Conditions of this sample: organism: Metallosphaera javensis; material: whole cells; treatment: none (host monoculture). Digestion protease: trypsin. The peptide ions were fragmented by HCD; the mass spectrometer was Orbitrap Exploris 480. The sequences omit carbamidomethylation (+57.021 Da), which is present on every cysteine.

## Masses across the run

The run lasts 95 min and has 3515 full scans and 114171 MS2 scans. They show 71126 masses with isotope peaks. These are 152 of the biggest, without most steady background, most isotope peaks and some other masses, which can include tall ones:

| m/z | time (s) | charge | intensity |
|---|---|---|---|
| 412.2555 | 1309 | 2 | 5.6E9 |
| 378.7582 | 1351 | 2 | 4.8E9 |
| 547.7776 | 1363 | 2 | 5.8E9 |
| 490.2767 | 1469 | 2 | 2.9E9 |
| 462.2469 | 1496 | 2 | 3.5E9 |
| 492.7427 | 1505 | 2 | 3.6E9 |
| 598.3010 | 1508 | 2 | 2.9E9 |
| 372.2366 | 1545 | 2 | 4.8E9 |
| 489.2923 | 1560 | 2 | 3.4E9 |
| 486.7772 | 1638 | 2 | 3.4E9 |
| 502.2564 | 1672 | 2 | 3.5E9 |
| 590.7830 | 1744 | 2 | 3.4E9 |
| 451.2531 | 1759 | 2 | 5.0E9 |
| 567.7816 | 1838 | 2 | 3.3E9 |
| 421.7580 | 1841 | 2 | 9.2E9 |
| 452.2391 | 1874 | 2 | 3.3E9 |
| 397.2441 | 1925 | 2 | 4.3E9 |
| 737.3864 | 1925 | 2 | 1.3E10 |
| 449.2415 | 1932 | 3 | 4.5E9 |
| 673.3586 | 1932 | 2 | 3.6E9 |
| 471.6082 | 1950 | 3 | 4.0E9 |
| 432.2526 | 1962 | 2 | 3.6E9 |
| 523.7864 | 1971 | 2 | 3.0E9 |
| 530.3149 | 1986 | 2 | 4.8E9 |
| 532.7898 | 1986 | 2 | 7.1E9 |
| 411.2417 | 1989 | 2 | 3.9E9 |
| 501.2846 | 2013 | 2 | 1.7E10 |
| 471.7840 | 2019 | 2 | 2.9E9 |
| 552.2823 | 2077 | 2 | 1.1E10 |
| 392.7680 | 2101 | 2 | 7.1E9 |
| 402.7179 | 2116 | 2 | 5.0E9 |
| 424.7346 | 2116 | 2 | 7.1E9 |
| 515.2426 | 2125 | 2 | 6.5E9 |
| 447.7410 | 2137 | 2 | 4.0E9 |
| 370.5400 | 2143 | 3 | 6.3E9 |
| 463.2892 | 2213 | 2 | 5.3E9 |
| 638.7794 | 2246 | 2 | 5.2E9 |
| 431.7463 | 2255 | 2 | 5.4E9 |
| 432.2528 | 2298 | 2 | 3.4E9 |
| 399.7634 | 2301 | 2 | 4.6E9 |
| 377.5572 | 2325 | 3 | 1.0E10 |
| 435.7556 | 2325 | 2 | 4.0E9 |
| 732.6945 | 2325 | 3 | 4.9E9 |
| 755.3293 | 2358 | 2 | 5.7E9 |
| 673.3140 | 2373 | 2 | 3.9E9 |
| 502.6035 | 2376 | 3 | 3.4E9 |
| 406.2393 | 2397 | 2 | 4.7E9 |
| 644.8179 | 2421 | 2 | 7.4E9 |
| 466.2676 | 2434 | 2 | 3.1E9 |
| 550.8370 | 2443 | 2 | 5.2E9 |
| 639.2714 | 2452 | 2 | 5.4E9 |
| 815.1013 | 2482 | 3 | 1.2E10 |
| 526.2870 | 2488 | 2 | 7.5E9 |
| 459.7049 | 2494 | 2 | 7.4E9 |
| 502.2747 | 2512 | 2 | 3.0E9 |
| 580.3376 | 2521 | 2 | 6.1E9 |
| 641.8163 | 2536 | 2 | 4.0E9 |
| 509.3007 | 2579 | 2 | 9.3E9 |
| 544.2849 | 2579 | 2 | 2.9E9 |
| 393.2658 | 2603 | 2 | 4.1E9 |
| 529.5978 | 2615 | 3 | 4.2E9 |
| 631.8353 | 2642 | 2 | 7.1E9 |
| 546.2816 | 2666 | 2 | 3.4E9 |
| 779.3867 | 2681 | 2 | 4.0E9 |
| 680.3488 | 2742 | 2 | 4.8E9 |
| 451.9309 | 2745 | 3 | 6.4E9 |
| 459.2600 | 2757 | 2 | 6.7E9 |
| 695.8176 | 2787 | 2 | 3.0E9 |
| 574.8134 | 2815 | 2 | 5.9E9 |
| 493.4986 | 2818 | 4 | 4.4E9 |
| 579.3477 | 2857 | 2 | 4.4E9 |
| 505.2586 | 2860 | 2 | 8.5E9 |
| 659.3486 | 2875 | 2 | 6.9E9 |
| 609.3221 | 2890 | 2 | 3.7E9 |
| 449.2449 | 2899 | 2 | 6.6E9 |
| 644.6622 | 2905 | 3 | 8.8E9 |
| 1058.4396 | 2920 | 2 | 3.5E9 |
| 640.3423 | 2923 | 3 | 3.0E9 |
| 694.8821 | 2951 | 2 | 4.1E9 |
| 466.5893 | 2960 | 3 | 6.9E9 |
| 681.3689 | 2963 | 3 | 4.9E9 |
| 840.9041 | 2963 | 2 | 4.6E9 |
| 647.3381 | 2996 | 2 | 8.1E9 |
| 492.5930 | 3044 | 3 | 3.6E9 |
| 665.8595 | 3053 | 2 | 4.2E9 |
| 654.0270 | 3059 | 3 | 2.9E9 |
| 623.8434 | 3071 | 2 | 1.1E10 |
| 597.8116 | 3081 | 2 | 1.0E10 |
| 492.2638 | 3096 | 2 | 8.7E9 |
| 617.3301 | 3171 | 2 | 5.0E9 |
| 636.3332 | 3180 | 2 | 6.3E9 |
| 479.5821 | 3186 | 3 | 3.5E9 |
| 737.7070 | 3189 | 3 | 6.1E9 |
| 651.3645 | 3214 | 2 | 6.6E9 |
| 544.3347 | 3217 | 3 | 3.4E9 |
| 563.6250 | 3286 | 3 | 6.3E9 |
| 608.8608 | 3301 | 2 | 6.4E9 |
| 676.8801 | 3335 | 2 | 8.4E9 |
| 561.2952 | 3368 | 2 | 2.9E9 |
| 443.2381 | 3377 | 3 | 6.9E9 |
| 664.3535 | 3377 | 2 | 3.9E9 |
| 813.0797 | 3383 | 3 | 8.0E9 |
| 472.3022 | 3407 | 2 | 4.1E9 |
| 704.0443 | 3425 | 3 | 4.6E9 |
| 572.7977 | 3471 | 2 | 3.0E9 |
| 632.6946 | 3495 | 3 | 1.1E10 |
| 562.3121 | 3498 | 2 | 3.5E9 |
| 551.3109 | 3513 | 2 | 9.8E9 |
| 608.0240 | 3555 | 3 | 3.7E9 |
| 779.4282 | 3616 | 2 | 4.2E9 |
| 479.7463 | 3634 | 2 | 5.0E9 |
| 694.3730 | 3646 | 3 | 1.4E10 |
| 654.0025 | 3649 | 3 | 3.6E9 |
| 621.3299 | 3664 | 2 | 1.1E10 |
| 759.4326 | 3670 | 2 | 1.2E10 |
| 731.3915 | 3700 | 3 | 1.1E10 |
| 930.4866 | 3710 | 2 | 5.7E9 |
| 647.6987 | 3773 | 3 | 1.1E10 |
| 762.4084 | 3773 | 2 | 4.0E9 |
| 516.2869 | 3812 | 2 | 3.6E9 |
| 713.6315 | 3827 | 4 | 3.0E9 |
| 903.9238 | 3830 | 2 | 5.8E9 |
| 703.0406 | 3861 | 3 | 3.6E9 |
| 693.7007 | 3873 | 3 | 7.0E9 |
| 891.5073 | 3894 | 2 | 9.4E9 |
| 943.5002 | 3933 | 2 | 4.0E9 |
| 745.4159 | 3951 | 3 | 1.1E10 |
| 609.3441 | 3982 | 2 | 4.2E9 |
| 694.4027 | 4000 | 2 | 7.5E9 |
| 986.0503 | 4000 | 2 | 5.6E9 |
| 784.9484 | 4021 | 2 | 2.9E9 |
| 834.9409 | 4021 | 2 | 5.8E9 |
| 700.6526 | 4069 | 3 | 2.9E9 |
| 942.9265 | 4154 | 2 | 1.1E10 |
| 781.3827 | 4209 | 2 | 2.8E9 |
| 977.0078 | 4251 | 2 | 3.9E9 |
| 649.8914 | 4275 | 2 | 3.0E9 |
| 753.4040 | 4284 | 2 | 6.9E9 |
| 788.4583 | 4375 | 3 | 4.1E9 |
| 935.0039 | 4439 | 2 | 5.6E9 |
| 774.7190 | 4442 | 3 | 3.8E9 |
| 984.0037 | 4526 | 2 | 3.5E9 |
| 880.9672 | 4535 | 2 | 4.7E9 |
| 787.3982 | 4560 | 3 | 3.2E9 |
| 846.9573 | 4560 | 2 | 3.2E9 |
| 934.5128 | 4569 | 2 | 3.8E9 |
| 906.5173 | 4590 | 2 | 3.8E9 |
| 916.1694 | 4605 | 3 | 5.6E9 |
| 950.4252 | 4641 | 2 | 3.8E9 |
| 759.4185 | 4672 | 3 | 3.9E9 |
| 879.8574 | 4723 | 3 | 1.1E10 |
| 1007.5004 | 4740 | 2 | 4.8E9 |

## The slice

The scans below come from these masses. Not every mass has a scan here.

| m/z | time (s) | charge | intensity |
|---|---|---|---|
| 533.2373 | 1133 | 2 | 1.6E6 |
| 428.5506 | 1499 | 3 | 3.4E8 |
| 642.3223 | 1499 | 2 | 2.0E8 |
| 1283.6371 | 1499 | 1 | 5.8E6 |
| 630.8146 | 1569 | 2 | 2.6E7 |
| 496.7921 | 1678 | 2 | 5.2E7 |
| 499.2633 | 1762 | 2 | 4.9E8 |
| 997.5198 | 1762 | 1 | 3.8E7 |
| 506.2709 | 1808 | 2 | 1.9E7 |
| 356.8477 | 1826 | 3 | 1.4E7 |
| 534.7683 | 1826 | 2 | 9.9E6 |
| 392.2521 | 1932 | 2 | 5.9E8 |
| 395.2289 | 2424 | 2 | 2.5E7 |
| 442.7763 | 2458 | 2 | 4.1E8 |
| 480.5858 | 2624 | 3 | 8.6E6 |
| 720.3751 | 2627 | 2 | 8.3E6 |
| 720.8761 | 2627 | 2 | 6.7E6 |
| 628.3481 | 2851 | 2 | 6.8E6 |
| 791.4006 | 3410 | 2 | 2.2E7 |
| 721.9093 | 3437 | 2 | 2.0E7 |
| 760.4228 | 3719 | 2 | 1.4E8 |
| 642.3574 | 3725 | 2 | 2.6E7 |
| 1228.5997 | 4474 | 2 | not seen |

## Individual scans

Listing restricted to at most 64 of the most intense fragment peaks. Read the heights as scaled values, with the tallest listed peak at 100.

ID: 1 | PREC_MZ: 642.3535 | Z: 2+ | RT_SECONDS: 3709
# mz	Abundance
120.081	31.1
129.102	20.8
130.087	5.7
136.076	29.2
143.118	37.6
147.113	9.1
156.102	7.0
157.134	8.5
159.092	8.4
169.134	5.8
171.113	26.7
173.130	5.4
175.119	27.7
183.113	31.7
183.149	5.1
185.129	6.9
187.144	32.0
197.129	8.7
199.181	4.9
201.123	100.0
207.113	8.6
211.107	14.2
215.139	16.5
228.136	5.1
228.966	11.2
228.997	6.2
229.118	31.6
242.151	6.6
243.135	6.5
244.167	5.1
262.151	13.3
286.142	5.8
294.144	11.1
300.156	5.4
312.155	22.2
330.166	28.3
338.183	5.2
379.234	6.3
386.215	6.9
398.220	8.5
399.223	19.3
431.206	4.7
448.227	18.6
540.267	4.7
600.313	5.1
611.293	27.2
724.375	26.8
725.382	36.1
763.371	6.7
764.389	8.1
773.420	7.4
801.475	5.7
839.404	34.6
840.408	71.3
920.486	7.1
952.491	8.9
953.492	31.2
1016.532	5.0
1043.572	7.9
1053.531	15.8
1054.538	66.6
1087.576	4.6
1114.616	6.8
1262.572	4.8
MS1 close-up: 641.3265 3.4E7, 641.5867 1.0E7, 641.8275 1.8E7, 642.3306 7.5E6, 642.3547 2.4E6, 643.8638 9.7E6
Putative peptide: no peptide assigned
Some peaks fit a peptide that may have been co-isolated: EVTLDLYWSR [z=2] - y1+ 175.119, b2+ 229.118, y2+ 262.151, b3+ 330.166, y3+ 448.227, y4+ 611.293, y5+ 724.375, y6+ 839.404, y7+ 952.491, y8+ 1053.531

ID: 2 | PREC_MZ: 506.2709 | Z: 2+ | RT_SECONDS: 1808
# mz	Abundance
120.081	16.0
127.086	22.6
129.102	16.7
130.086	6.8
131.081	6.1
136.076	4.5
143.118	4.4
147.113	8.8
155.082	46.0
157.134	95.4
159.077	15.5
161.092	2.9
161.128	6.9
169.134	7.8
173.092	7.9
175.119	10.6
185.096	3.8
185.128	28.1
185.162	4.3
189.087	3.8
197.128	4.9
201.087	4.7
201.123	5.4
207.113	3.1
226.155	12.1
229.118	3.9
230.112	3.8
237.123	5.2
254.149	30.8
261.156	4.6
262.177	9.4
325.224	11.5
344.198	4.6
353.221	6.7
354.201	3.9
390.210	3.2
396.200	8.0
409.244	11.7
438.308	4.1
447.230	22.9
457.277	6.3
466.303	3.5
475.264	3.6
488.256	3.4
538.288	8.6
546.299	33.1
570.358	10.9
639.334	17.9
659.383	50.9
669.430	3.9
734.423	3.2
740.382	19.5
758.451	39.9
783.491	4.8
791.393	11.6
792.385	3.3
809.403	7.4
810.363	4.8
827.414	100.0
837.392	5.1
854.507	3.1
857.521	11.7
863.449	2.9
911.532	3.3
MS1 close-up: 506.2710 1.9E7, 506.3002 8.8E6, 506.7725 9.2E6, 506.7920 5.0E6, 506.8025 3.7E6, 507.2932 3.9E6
Putative peptide: no reliable match

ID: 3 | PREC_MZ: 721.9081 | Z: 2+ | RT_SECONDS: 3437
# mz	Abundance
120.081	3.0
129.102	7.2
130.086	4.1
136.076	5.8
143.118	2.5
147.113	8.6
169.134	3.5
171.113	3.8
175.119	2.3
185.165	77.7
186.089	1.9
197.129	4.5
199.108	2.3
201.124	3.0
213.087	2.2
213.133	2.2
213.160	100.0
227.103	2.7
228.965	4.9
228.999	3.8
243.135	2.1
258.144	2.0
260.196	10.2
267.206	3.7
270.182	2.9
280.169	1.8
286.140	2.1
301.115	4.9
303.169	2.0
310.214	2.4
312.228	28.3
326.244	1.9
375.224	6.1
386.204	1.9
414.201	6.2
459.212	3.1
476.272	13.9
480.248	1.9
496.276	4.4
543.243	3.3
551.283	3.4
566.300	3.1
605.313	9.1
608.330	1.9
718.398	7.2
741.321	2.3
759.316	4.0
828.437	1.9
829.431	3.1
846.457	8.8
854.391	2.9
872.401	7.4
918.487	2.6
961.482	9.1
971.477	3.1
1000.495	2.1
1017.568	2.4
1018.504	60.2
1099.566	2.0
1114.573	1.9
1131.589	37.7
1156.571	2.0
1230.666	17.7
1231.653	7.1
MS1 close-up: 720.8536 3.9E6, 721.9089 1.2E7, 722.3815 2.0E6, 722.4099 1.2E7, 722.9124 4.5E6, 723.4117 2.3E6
Putative peptide: VLVIGDQLETDIK [almost certain, 99%]
Matched peaks: [(147.113, "y1+"), (260.196, "y2+"), (375.224, "y3+"), (476.272, "y4+"), (605.313, "y5+"), (718.398, "y6+"), (846.457, "y7+"), (961.482, "y8+"), (1018.504, "y9+"), (1131.589, "y10+"), (566.300, "y10++"), (1230.666, "y11+"), (213.160, "b2+"), (312.228, "b3+"), (129.102, "y1-H2O+"), (130.086, "y1-NH3+"), (829.431, "y7-NH3+"), (1000.495, "y9-H2O+"), (185.165, "a2+"), (143.118, "int. IG-CO"), (171.113, "int. IG"), (243.135, "int. LE"), (270.182, "int. VIG"), (286.140, "int. IGD"), (301.115, "int. GDQ"), (326.244, "int. LVI"), (414.201, "int. IGDQ"), (459.212, "int. LETD")]

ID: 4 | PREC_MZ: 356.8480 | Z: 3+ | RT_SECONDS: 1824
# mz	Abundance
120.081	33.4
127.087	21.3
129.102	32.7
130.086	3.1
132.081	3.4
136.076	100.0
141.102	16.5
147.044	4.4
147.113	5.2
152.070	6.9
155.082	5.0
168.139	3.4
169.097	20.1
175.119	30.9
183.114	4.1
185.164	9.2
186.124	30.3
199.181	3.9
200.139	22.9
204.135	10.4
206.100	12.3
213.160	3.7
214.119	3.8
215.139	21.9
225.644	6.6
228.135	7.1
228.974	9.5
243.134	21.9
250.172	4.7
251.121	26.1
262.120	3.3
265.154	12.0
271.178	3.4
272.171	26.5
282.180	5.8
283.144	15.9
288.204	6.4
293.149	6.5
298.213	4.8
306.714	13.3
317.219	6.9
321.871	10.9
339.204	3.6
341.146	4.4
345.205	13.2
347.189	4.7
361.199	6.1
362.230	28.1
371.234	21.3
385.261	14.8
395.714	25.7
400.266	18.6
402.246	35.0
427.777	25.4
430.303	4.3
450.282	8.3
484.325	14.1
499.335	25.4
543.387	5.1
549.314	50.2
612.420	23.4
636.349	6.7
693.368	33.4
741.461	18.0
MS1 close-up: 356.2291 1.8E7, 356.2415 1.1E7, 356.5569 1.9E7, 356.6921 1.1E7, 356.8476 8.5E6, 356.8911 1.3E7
Putative peptide: MFPGADFKR [almost certain, 99%]
Matched peaks: [(175.119, "y1+"), (450.282, "y3+"), (225.644, "y3++"), (636.349, "y5+"), (693.368, "y6+"), (347.189, "y6++"), (395.714, "y7++"), (251.121, "a2+"), (120.081, "imm F")]

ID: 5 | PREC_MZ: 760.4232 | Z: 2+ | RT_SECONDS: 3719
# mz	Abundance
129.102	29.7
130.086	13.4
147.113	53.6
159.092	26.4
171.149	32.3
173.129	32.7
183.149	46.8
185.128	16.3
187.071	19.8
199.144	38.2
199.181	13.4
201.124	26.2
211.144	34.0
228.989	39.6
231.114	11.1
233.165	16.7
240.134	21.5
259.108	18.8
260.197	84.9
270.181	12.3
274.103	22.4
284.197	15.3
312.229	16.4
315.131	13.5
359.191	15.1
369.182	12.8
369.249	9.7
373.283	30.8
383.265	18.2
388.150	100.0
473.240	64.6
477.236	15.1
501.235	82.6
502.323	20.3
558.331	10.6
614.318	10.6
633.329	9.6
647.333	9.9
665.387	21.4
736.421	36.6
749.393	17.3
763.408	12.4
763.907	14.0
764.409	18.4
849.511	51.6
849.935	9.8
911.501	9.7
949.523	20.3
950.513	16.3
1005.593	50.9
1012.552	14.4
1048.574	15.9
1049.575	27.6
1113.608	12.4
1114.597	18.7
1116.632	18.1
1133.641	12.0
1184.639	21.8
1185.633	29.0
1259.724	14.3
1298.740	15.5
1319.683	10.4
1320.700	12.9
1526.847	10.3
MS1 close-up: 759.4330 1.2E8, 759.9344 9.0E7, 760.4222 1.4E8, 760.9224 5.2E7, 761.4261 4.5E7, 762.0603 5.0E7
Putative peptide: none found

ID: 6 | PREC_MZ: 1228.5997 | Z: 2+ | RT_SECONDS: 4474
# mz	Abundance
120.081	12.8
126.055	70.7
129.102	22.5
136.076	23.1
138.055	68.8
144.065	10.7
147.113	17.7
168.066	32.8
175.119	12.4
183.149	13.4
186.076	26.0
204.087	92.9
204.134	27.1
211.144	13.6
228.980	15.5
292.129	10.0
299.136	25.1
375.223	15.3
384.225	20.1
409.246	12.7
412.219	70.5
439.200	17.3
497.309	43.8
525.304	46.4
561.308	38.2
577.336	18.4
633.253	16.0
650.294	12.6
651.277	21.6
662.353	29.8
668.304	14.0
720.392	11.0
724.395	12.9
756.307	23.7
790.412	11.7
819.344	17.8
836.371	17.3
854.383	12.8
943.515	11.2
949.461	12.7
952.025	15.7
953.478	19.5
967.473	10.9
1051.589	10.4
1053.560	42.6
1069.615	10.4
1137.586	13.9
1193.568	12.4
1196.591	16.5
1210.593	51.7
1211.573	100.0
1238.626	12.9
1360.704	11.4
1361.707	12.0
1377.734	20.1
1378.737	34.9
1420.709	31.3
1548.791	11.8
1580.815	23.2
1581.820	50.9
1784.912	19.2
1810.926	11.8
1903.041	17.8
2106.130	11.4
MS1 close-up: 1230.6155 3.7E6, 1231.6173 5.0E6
Putative peptide: ELGEDTPFNTLNASEIYSVDLK with an M+1 precursor [more likely than not, 75%] / another sequence or form [less likely, 25%]
Matched peaks: [(147.113, "y1+"), (375.223, "y3+"), (724.395, "y6+"), (1053.560, "y9+"), (1238.626, "y11+"), (1810.926, "y16+"), (129.102, "y1-H2O+"), (1548.791, "y14-H2O+"), (120.081, "imm F"), (136.076, "imm Y")]

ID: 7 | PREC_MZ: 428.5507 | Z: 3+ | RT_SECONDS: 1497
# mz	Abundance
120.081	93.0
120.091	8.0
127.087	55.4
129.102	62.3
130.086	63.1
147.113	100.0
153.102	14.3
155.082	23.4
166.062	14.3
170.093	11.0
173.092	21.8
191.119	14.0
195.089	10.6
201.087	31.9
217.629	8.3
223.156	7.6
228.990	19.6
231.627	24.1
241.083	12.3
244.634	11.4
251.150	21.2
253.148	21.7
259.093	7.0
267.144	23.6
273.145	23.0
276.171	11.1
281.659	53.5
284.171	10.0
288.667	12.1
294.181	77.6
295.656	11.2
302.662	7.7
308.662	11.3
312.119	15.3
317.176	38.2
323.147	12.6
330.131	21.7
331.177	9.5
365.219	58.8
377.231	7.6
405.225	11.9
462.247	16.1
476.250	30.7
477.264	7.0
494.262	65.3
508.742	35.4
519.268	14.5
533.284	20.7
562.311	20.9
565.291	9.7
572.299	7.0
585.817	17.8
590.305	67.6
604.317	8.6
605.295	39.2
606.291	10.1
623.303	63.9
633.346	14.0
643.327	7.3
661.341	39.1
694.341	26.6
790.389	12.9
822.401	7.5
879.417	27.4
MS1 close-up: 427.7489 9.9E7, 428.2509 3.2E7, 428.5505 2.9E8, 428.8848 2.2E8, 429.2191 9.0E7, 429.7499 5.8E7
Putative peptide: GPLHGGAAEEAFK [almost certain, 99%]
Matched peaks: [(147.113, "y1+"), (294.181, "y2+"), (365.219, "y3+"), (494.262, "y4+"), (623.303, "y5+"), (694.341, "y6+"), (822.401, "y8+"), (879.417, "y9+"), (508.742, "y10++"), (565.291, "y11++"), (155.082, "b2+"), (405.225, "b4+"), (462.247, "b5+"), (231.627, "b5++"), (519.268, "b6+"), (590.305, "b7+"), (295.656, "b7++"), (661.341, "b8+"), (331.177, "b8++"), (790.389, "b9+"), (129.102, "y1-H2O+"), (130.086, "y1-NH3+"), (276.171, "y2-H2O+"), (476.250, "y4-H2O+"), (605.295, "y5-H2O+"), (572.299, "b7-H2O+"), (643.327, "b8-H2O+"), (127.087, "a2+"), (377.231, "a4+"), (562.311, "a7+"), (633.346, "a8+"), (173.092, "int. AE-CO"), (195.089, "int. HG"), (201.087, "int. AE"), (223.156, "int. LH-CO"), (241.083, "int. EE-H2O"), (251.150, "int. LH"), (259.093, "int. EE"), (312.119, "int. AEE-H2O"), (323.147, "int. HGGA"), (330.131, "int. AEE"), (533.284, "int. PLHGGA"), (120.081, "imm F")]

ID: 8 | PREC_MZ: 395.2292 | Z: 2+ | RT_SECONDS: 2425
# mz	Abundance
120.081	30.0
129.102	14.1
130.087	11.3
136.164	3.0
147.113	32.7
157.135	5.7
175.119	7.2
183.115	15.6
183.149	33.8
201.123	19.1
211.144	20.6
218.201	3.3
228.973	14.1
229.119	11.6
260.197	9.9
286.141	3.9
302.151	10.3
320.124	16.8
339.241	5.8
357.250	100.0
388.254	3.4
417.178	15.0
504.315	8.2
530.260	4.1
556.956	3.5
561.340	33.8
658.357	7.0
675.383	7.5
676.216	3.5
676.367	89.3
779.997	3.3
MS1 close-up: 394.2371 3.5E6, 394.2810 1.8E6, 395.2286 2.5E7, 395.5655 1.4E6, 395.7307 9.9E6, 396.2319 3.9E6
Putative peptide: IDGFPIK [almost certain, 99%]
Matched peaks: [(147.113, "y1+"), (260.197, "y2+"), (357.250, "y3+"), (504.315, "y4+"), (561.340, "y5+"), (676.367, "y6+"), (229.119, "b2+"), (286.141, "b3+"), (530.260, "b5+"), (129.102, "y1-H2O+"), (130.087, "y1-NH3+"), (339.241, "y3-H2O+"), (658.357, "y6-H2O+"), (201.123, "a2+"), (183.149, "int. PI-CO"), (211.144, "int. PI"), (302.151, "int. GFP"), (320.124, "int. DGF"), (417.178, "int. DGFP"), (120.081, "imm F")]

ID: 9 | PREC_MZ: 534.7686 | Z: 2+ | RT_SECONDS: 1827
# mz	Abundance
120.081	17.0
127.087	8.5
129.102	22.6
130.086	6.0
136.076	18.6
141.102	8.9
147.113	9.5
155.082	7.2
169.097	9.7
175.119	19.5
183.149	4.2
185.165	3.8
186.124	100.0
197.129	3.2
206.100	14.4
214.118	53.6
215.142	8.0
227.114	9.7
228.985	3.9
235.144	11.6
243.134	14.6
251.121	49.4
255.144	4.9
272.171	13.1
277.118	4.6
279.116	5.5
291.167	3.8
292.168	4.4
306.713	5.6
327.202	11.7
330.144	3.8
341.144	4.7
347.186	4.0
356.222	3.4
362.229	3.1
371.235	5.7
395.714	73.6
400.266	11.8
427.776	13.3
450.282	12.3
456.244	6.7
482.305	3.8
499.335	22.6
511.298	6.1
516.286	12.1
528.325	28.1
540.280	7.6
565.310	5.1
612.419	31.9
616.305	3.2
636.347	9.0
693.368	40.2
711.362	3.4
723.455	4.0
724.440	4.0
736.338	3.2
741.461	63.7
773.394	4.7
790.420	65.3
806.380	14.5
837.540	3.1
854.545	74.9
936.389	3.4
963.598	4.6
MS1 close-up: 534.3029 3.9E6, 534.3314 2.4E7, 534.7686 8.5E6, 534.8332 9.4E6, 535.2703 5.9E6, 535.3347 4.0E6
The same neutral mass as scan 4, in a different charge state and at about the same time. Recurring here: scan 4's y1+, y3+, y5+, y6+, y6++ and y7++.
Putative peptide: MFPGADFKR [almost certain, 99%]
Matched peaks: [(175.119, "y1+"), (450.282, "y3+"), (565.310, "y4+"), (636.347, "y5+"), (693.368, "y6+"), (347.186, "y6++"), (790.420, "y7+"), (395.714, "y7++"), (279.116, "b2+"), (773.394, "y7-NH3+"), (251.121, "a2+"), (341.144, "int. PGAD"), (616.305, "int. PGADFK"), (120.081, "imm F")]

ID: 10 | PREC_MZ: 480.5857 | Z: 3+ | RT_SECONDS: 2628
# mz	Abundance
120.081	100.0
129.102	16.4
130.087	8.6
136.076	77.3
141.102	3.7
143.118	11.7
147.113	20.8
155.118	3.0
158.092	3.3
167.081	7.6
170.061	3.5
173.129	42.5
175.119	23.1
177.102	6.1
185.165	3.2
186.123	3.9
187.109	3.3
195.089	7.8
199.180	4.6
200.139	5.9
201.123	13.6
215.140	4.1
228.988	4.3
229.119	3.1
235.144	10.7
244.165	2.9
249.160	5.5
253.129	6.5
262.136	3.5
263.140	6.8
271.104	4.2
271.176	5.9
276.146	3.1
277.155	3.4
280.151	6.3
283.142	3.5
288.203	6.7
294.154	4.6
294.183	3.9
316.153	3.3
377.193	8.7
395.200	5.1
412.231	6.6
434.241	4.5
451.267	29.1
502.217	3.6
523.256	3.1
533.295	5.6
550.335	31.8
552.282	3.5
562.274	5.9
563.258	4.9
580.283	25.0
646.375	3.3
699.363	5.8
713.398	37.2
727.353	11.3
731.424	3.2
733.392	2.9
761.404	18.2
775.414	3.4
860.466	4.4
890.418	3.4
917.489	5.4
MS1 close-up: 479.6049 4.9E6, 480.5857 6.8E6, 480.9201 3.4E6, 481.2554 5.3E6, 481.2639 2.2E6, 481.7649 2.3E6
Putative peptide: HGVTQGFYVYLR [almost certain, 99%]
Matched peaks: [(175.119, "y1+"), (288.203, "y2+"), (451.267, "y3+"), (550.335, "y4+"), (713.398, "y5+"), (860.466, "y6+"), (917.489, "y7+"), (195.089, "b2+"), (294.154, "b3+"), (395.200, "b4+"), (262.136, "b5++"), (580.283, "b6+"), (727.353, "b7+"), (890.418, "b8+"), (158.092, "y1-NH3+"), (271.176, "y2-NH3+"), (434.241, "y3-NH3+"), (276.146, "b3-H2O+"), (377.193, "b4-H2O+"), (253.129, "b5-H2O++"), (562.274, "b6-H2O+"), (563.258, "b6-NH3+"), (173.129, "int. VT-CO"), (201.123, "int. VT"), (235.144, "int. YV-CO"), (249.160, "int. YL-CO"), (263.140, "int. YV"), (277.155, "int. YL"), (120.081, "imm F"), (136.076, "imm Y")]

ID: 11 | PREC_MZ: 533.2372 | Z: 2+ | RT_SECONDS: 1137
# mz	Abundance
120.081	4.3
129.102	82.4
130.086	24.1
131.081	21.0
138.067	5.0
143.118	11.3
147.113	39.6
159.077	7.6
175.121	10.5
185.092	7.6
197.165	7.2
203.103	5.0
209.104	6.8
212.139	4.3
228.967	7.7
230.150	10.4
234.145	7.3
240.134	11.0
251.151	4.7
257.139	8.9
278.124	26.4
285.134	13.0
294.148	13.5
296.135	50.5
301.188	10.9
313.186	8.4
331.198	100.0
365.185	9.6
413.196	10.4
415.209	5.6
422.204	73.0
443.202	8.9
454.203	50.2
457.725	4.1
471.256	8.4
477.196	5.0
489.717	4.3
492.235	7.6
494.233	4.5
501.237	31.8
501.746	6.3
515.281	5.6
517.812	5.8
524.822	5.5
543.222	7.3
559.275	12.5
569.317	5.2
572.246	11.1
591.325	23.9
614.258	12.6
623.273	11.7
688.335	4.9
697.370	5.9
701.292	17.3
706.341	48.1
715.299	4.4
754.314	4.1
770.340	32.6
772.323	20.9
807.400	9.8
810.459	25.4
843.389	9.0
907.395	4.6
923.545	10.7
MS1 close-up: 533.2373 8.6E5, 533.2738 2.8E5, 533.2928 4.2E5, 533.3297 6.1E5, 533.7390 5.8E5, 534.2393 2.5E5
Putative peptide: SAHFEEAM[Oxidation]K [almost certain, 99%]
Matched peaks: [(147.113, "y1+"), (294.148, "y2+"), (365.185, "y3+"), (494.233, "y4+"), (623.273, "y5+"), (770.340, "y6+"), (907.395, "y7+"), (454.203, "y7++"), (489.717, "y8++"), (159.077, "b2+"), (296.135, "b3+"), (443.202, "b4+"), (572.246, "b5+"), (701.292, "b6+"), (772.323, "b7+"), (129.102, "y1-H2O+"), (130.086, "y1-NH3+"), (230.150, "y2-CH4SO+"), (301.188, "y3-CH4SO+"), (477.196, "y4-NH3+"), (559.275, "y5-CH4SO+"), (706.341, "y6-CH4SO+"), (422.204, "y7-CH4SO++"), (457.725, "y8-CH4SO++"), (278.124, "b3-H2O+"), (754.314, "b7-H2O+"), (131.081, "a2+"), (415.209, "a4+"), (501.237, "prec-CH4SO++"), (543.222, "int. HFEE"), (120.081, "imm F")]

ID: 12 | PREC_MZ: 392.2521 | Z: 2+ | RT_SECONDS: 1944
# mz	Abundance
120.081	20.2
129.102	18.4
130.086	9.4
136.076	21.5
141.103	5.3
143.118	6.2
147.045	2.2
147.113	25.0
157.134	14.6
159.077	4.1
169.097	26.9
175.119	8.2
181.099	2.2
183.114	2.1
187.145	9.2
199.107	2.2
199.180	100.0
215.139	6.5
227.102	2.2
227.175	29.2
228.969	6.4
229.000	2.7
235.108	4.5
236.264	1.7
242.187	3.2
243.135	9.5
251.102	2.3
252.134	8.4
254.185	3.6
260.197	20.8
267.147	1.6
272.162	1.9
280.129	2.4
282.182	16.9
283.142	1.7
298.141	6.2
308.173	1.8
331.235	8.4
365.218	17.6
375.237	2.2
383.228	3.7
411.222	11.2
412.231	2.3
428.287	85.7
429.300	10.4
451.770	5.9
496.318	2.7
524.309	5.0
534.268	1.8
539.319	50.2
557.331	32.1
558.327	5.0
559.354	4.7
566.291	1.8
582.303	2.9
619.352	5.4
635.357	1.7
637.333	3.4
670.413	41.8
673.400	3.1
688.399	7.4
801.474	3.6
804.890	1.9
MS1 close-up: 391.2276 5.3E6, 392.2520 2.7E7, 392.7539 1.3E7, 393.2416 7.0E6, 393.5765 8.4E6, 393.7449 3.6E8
Putative peptide: LLEPAIK [highly likely, 95%]
Matched peaks: [(147.113, "y1+"), (260.197, "y2+"), (331.235, "y3+"), (428.287, "y4+"), (557.331, "y5+"), (670.413, "y6+"), (227.175, "b2+"), (524.309, "b5+"), (129.102, "y1-H2O+"), (130.086, "y1-NH3+"), (242.187, "y2-H2O+"), (539.319, "y5-H2O+"), (199.180, "a2+"), (141.103, "int. PA-CO"), (169.097, "int. PA"), (199.107, "int. EP-CO"), (215.139, "int. LE-CO"), (227.102, "int. EP"), (243.135, "int. LE"), (280.129, "int. EPA-H2O"), (282.182, "int. PAI"), (298.141, "int. EPA"), (411.222, "int. LEPA")]

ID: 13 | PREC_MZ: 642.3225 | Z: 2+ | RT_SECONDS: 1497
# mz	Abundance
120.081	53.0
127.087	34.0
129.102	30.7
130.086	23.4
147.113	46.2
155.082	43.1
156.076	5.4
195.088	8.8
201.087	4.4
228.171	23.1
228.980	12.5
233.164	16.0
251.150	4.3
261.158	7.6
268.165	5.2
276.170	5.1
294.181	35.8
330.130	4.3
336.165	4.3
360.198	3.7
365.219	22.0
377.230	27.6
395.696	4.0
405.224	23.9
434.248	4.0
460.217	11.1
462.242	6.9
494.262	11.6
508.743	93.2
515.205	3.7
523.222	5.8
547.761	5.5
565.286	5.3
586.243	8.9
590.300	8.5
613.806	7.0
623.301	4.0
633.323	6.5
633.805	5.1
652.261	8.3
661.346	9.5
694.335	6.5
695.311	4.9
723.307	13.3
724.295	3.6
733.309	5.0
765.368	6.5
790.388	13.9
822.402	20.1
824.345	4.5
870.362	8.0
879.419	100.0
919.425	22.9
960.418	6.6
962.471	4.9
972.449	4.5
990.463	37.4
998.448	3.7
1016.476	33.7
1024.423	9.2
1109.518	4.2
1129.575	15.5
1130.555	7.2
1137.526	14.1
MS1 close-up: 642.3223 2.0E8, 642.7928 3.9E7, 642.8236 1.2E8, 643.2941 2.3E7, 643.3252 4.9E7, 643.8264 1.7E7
Same neutral mass as scan 7, in a different charge state and at about the same time. Shared peaks include scan 7's y3+, y4+, y5+, y6+, y8+, y9+, y10++ and y11++.
Putative peptide: GPLHGGAAEEAFK [almost certain, 99%]
Matched peaks: [(147.113, "y1+"), (294.181, "y2+"), (365.219, "y3+"), (494.262, "y4+"), (623.301, "y5+"), (694.335, "y6+"), (765.368, "y7+"), (822.402, "y8+"), (879.419, "y9+"), (1016.476, "y10+"), (508.743, "y10++"), (1129.575, "y11+"), (565.286, "y11++"), (613.806, "y12++"), (155.082, "b2+"), (268.165, "b3+"), (405.224, "b4+"), (462.242, "b5+"), (590.300, "b7+"), (661.346, "b8+"), (790.388, "b9+"), (395.696, "b9++"), (919.425, "b10+"), (460.217, "b10++"), (990.463, "b11+"), (1137.526, "b12+"), (129.102, "y1-H2O+"), (130.086, "y1-NH3+"), (276.170, "y2-H2O+"), (972.449, "b11-H2O+"), (127.087, "a2+"), (377.230, "a4+"), (434.248, "a5+"), (962.471, "a11+"), (633.323, "prec-H2O++"), (633.805, "prec-NH3++"), (195.088, "int. HG"), (201.087, "int. AE"), (251.150, "int. LH"), (330.130, "int. AEE"), (120.081, "imm F")]

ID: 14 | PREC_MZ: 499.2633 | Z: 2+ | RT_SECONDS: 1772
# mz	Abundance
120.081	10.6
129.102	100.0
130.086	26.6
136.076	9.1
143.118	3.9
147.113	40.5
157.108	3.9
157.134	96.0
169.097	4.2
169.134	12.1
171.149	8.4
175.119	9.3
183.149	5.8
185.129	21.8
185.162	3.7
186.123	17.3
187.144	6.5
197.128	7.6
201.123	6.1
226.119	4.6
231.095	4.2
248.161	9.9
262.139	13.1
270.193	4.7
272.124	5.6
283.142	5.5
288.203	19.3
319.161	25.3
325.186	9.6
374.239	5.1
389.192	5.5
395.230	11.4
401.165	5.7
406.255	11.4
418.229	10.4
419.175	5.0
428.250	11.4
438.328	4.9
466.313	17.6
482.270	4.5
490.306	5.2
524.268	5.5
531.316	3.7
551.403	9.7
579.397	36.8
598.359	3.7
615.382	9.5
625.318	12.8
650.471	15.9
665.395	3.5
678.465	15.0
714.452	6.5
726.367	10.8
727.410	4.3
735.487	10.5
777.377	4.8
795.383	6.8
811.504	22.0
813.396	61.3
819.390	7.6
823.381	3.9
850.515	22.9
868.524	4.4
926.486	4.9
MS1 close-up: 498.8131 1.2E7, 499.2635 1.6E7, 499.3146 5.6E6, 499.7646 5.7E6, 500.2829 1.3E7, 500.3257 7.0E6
Putative peptide: ALSTTEFTK [almost certain, 99%]
Matched peaks: [(147.113, "y1+"), (248.161, "y2+"), (395.230, "y3+"), (524.268, "y4+"), (625.318, "y5+"), (726.367, "y6+"), (813.396, "y7+"), (926.486, "y8+"), (185.129, "b2+"), (129.102, "y1-H2O+"), (130.086, "y1-NH3+"), (795.383, "y7-H2O+"), (157.134, "a2+"), (419.175, "int. STTE"), (120.081, "imm F")]

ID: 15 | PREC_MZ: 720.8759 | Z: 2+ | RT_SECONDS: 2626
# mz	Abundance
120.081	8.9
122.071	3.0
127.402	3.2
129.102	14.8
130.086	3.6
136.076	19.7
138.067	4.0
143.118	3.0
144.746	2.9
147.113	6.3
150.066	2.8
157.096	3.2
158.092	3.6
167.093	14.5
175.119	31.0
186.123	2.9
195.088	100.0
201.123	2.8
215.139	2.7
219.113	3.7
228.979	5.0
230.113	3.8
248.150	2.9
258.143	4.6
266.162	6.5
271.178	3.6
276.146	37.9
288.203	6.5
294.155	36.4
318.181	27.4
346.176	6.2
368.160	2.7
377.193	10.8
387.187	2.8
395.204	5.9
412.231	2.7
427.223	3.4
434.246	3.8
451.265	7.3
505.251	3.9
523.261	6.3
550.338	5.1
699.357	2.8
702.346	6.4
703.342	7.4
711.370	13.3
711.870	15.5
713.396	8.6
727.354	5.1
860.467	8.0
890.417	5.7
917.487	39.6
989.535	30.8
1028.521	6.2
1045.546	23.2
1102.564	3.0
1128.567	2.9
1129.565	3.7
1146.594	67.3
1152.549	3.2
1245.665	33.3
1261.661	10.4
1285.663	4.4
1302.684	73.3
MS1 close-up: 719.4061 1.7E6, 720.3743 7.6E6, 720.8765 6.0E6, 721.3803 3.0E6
Putative peptide: HGVTQGFYVYLR with an M+1 precursor [almost certain, 99%]
Matched peaks: [(175.119, "y1+"), (288.203, "y2+"), (451.265, "y3+"), (550.338, "y4+"), (713.396, "y5+"), (860.467, "y6+"), (917.487, "y7+"), (1045.546, "y8+"), (1146.594, "y9+"), (1245.665, "y10+"), (1302.684, "y11+"), (195.088, "b2+"), (294.155, "b3+"), (395.204, "b4+"), (523.261, "b5+"), (727.354, "b7+"), (890.417, "b8+"), (1152.549, "b10+"), (158.092, "y1-NH3+"), (271.178, "y2-NH3+"), (1028.521, "y8-NH3+"), (1129.565, "y9-NH3+"), (1285.663, "y11-NH3+"), (276.146, "b3-H2O+"), (377.193, "b4-H2O+"), (505.251, "b5-H2O+"), (167.093, "a2+"), (266.162, "a3+"), (699.357, "a7+"), (711.370, "prec-H2O++"), (129.102, "int. GV-CO"), (157.096, "int. GV"), (201.123, "int. VT"), (230.113, "int. TQ"), (258.143, "int. GVT"), (368.160, "int. GFY"), (120.081, "imm F"), (136.076, "imm Y"), (711.870, "prec-H2O++ M+1")]

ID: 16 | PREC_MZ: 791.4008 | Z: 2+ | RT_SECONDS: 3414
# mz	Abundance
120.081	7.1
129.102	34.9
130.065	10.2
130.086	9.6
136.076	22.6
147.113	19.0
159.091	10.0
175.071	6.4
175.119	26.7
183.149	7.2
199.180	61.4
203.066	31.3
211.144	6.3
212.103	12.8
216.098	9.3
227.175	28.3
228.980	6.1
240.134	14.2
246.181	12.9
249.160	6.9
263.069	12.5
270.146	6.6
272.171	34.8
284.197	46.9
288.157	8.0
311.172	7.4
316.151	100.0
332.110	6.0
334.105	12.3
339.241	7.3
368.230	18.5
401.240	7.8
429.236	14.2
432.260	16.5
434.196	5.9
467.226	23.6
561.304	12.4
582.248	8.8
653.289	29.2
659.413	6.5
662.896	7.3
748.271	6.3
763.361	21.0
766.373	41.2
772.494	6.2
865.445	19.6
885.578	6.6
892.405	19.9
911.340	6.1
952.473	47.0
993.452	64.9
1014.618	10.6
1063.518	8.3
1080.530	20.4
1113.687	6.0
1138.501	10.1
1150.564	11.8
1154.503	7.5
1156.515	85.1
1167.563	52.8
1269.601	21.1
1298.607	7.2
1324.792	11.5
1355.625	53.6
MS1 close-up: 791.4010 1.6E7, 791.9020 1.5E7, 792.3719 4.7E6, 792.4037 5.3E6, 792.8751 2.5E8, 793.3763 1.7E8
Putative peptide: ILGMSQSVIADYER [almost certain, 99%]
Matched peaks: [(175.119, "y1+"), (467.226, "y3+"), (582.248, "y4+"), (653.289, "y5+"), (766.373, "y6+"), (865.445, "y7+"), (952.473, "y8+"), (1080.530, "y9+"), (1167.563, "y10+"), (1298.607, "y11+"), (1355.625, "y12+"), (227.175, "b2+"), (284.197, "b3+"), (199.180, "a2+"), (136.076, "imm Y")]
Another precursor seems to contribute: EKPNVELILNSVVK [z=2] - y1+ 147.113, y2+ 246.181, y6+ 659.413, y7+ 772.494, y8+ 885.578, y9+ 1014.618, y10+ 1113.687

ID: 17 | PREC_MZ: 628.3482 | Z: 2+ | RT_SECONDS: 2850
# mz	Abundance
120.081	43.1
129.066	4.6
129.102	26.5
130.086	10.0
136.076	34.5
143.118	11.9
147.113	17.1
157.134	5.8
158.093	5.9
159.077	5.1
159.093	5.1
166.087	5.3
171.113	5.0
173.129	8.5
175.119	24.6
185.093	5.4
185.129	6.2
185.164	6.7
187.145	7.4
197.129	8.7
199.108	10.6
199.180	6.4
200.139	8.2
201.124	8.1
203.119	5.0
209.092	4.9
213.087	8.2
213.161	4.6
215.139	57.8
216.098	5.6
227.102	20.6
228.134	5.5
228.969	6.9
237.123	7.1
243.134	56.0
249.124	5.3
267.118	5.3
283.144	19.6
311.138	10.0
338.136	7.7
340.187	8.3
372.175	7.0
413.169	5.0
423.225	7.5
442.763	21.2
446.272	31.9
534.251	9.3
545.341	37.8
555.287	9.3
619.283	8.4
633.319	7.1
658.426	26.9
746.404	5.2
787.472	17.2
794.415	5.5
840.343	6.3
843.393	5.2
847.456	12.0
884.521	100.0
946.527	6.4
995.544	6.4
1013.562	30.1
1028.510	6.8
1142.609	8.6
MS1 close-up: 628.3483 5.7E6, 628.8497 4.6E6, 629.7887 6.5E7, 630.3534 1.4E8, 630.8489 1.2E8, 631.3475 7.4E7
Putative peptide: LEEPEIVGTIR [almost certain, 99%]
Matched peaks: [(175.119, "y1+"), (446.272, "y4+"), (545.341, "y5+"), (658.426, "y6+"), (787.472, "y7+"), (884.521, "y8+"), (442.763, "y8++"), (1013.562, "y9+"), (1142.609, "y10+"), (243.134, "b2+"), (372.175, "b3+"), (158.093, "y1-NH3+"), (995.544, "y9-H2O+"), (215.139, "a2+"), (159.077, "int. GT"), (185.164, "int. IV-CO"), (199.108, "int. EP-CO"), (209.092, "int. EP-H2O"), (213.161, "int. IV"), (227.102, "int. EP"), (340.187, "int. PEI")]

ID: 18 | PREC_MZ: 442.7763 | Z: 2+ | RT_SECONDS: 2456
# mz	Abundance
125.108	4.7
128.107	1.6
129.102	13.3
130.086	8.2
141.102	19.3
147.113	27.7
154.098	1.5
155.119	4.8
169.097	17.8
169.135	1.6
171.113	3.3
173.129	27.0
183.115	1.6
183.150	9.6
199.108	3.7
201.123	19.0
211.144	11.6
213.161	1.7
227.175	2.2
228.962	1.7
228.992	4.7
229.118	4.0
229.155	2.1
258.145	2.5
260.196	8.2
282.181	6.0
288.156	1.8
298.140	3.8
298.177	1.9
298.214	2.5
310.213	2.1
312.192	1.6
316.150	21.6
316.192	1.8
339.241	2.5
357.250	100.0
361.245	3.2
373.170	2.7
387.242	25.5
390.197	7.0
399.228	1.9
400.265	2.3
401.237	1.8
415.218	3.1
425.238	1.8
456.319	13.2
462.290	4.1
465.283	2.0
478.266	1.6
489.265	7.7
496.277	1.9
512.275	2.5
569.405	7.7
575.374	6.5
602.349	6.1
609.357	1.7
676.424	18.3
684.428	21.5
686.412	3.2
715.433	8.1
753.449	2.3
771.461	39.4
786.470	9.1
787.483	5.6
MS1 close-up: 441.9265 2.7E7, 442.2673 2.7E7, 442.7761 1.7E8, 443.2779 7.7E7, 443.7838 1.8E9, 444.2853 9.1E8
Putative peptide: LSDIVPLK [almost certain, 99%]
Matched peaks: [(147.113, "y1+"), (260.196, "y2+"), (357.250, "y3+"), (456.319, "y4+"), (569.405, "y5+"), (684.428, "y6+"), (771.461, "y7+"), (201.123, "b2+"), (316.150, "b3+"), (129.102, "y1-H2O+"), (130.086, "y1-NH3+"), (339.241, "y3-H2O+"), (753.449, "y7-H2O+"), (183.115, "b2-H2O+"), (298.140, "b3-H2O+"), (173.129, "a2+"), (288.156, "a3+"), (183.150, "int. PL-CO"), (211.144, "int. PL"), (213.161, "int. IV"), (229.118, "int. DI"), (310.213, "int. IVP"), (415.218, "int. SDIV"), (425.238, "int. DIVP")]

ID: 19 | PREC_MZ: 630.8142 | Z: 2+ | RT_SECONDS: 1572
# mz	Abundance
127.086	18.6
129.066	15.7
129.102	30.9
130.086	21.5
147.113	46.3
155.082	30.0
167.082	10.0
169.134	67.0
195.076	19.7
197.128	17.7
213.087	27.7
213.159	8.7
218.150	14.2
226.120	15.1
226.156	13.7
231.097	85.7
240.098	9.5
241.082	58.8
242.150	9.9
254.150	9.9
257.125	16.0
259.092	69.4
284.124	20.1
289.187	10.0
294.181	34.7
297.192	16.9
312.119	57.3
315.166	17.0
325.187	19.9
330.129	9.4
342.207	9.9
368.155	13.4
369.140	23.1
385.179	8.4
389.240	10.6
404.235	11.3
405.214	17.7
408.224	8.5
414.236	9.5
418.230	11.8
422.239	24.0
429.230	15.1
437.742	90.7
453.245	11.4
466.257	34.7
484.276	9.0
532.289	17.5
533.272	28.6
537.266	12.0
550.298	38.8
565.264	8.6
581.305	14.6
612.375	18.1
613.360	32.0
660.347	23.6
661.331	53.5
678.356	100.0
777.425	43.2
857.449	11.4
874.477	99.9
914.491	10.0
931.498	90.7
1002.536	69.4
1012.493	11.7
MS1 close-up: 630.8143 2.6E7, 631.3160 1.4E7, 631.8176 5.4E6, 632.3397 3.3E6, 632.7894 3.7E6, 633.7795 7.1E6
Putative peptide: EEAGPVQQQFK [almost certain, 99%]
Matched peaks: [(147.113, "y1+"), (294.181, "y2+"), (422.239, "y3+"), (550.298, "y4+"), (678.356, "y5+"), (777.425, "y6+"), (874.477, "y7+"), (437.742, "y7++"), (931.498, "y8+"), (466.257, "y8++"), (1002.536, "y9+"), (259.092, "b2+"), (330.129, "b3+"), (129.102, "y1-H2O+"), (130.086, "y1-NH3+"), (405.214, "y3-NH3+"), (532.289, "y4-H2O+"), (533.272, "y4-NH3+"), (661.331, "y5-NH3+"), (857.449, "y7-NH3+"), (429.230, "y7-NH3++"), (241.082, "b2-H2O+"), (312.119, "b3-H2O+"), (369.140, "b4-H2O+"), (565.264, "b6-H2O+"), (231.097, "a2+"), (127.086, "int. GP-CO"), (129.066, "int. AG"), (155.082, "int. GP"), (169.134, "int. PV-CO"), (197.128, "int. PV"), (226.120, "int. AGP"), (254.150, "int. GPV"), (257.125, "int. QQ"), (325.187, "int. PVQ"), (453.245, "int. PVQQ"), (581.305, "int. PVQQQ")]

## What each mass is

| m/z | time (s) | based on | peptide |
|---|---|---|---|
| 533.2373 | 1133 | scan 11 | SAHFEEAM[Oxidation]K |
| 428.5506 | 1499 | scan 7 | GPLHGGAAEEAFK |
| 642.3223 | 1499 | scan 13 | GPLHGGAAEEAFK |
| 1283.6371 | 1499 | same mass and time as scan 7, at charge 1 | GPLHGGAAEEAFK |
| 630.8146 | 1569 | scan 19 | EEAGPVQQQFK |
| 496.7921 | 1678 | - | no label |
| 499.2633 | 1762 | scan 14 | ALSTTEFTK |
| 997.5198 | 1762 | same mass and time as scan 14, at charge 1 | ALSTTEFTK |
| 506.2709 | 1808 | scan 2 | no label |
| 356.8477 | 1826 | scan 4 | MFPGADFKR |
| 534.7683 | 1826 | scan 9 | MFPGADFKR |
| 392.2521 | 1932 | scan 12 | LLEPAIK |
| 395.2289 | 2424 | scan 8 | IDGFPIK |
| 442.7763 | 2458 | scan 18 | LSDIVPLK |
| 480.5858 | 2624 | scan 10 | HGVTQGFYVYLR |
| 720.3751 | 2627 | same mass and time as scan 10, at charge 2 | HGVTQGFYVYLR |
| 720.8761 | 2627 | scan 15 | HGVTQGFYVYLR with an M+1 precursor |
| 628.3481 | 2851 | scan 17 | LEEPEIVGTIR |
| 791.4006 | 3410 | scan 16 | ILGMSQSVIADYER |
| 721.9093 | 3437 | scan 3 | VLVIGDQLETDIK |
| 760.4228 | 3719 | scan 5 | no label |
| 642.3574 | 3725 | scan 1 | no label |
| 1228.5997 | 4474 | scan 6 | ELGEDTPFNTLNASEIYSVDLK with an M+1 precursor (uncertain) |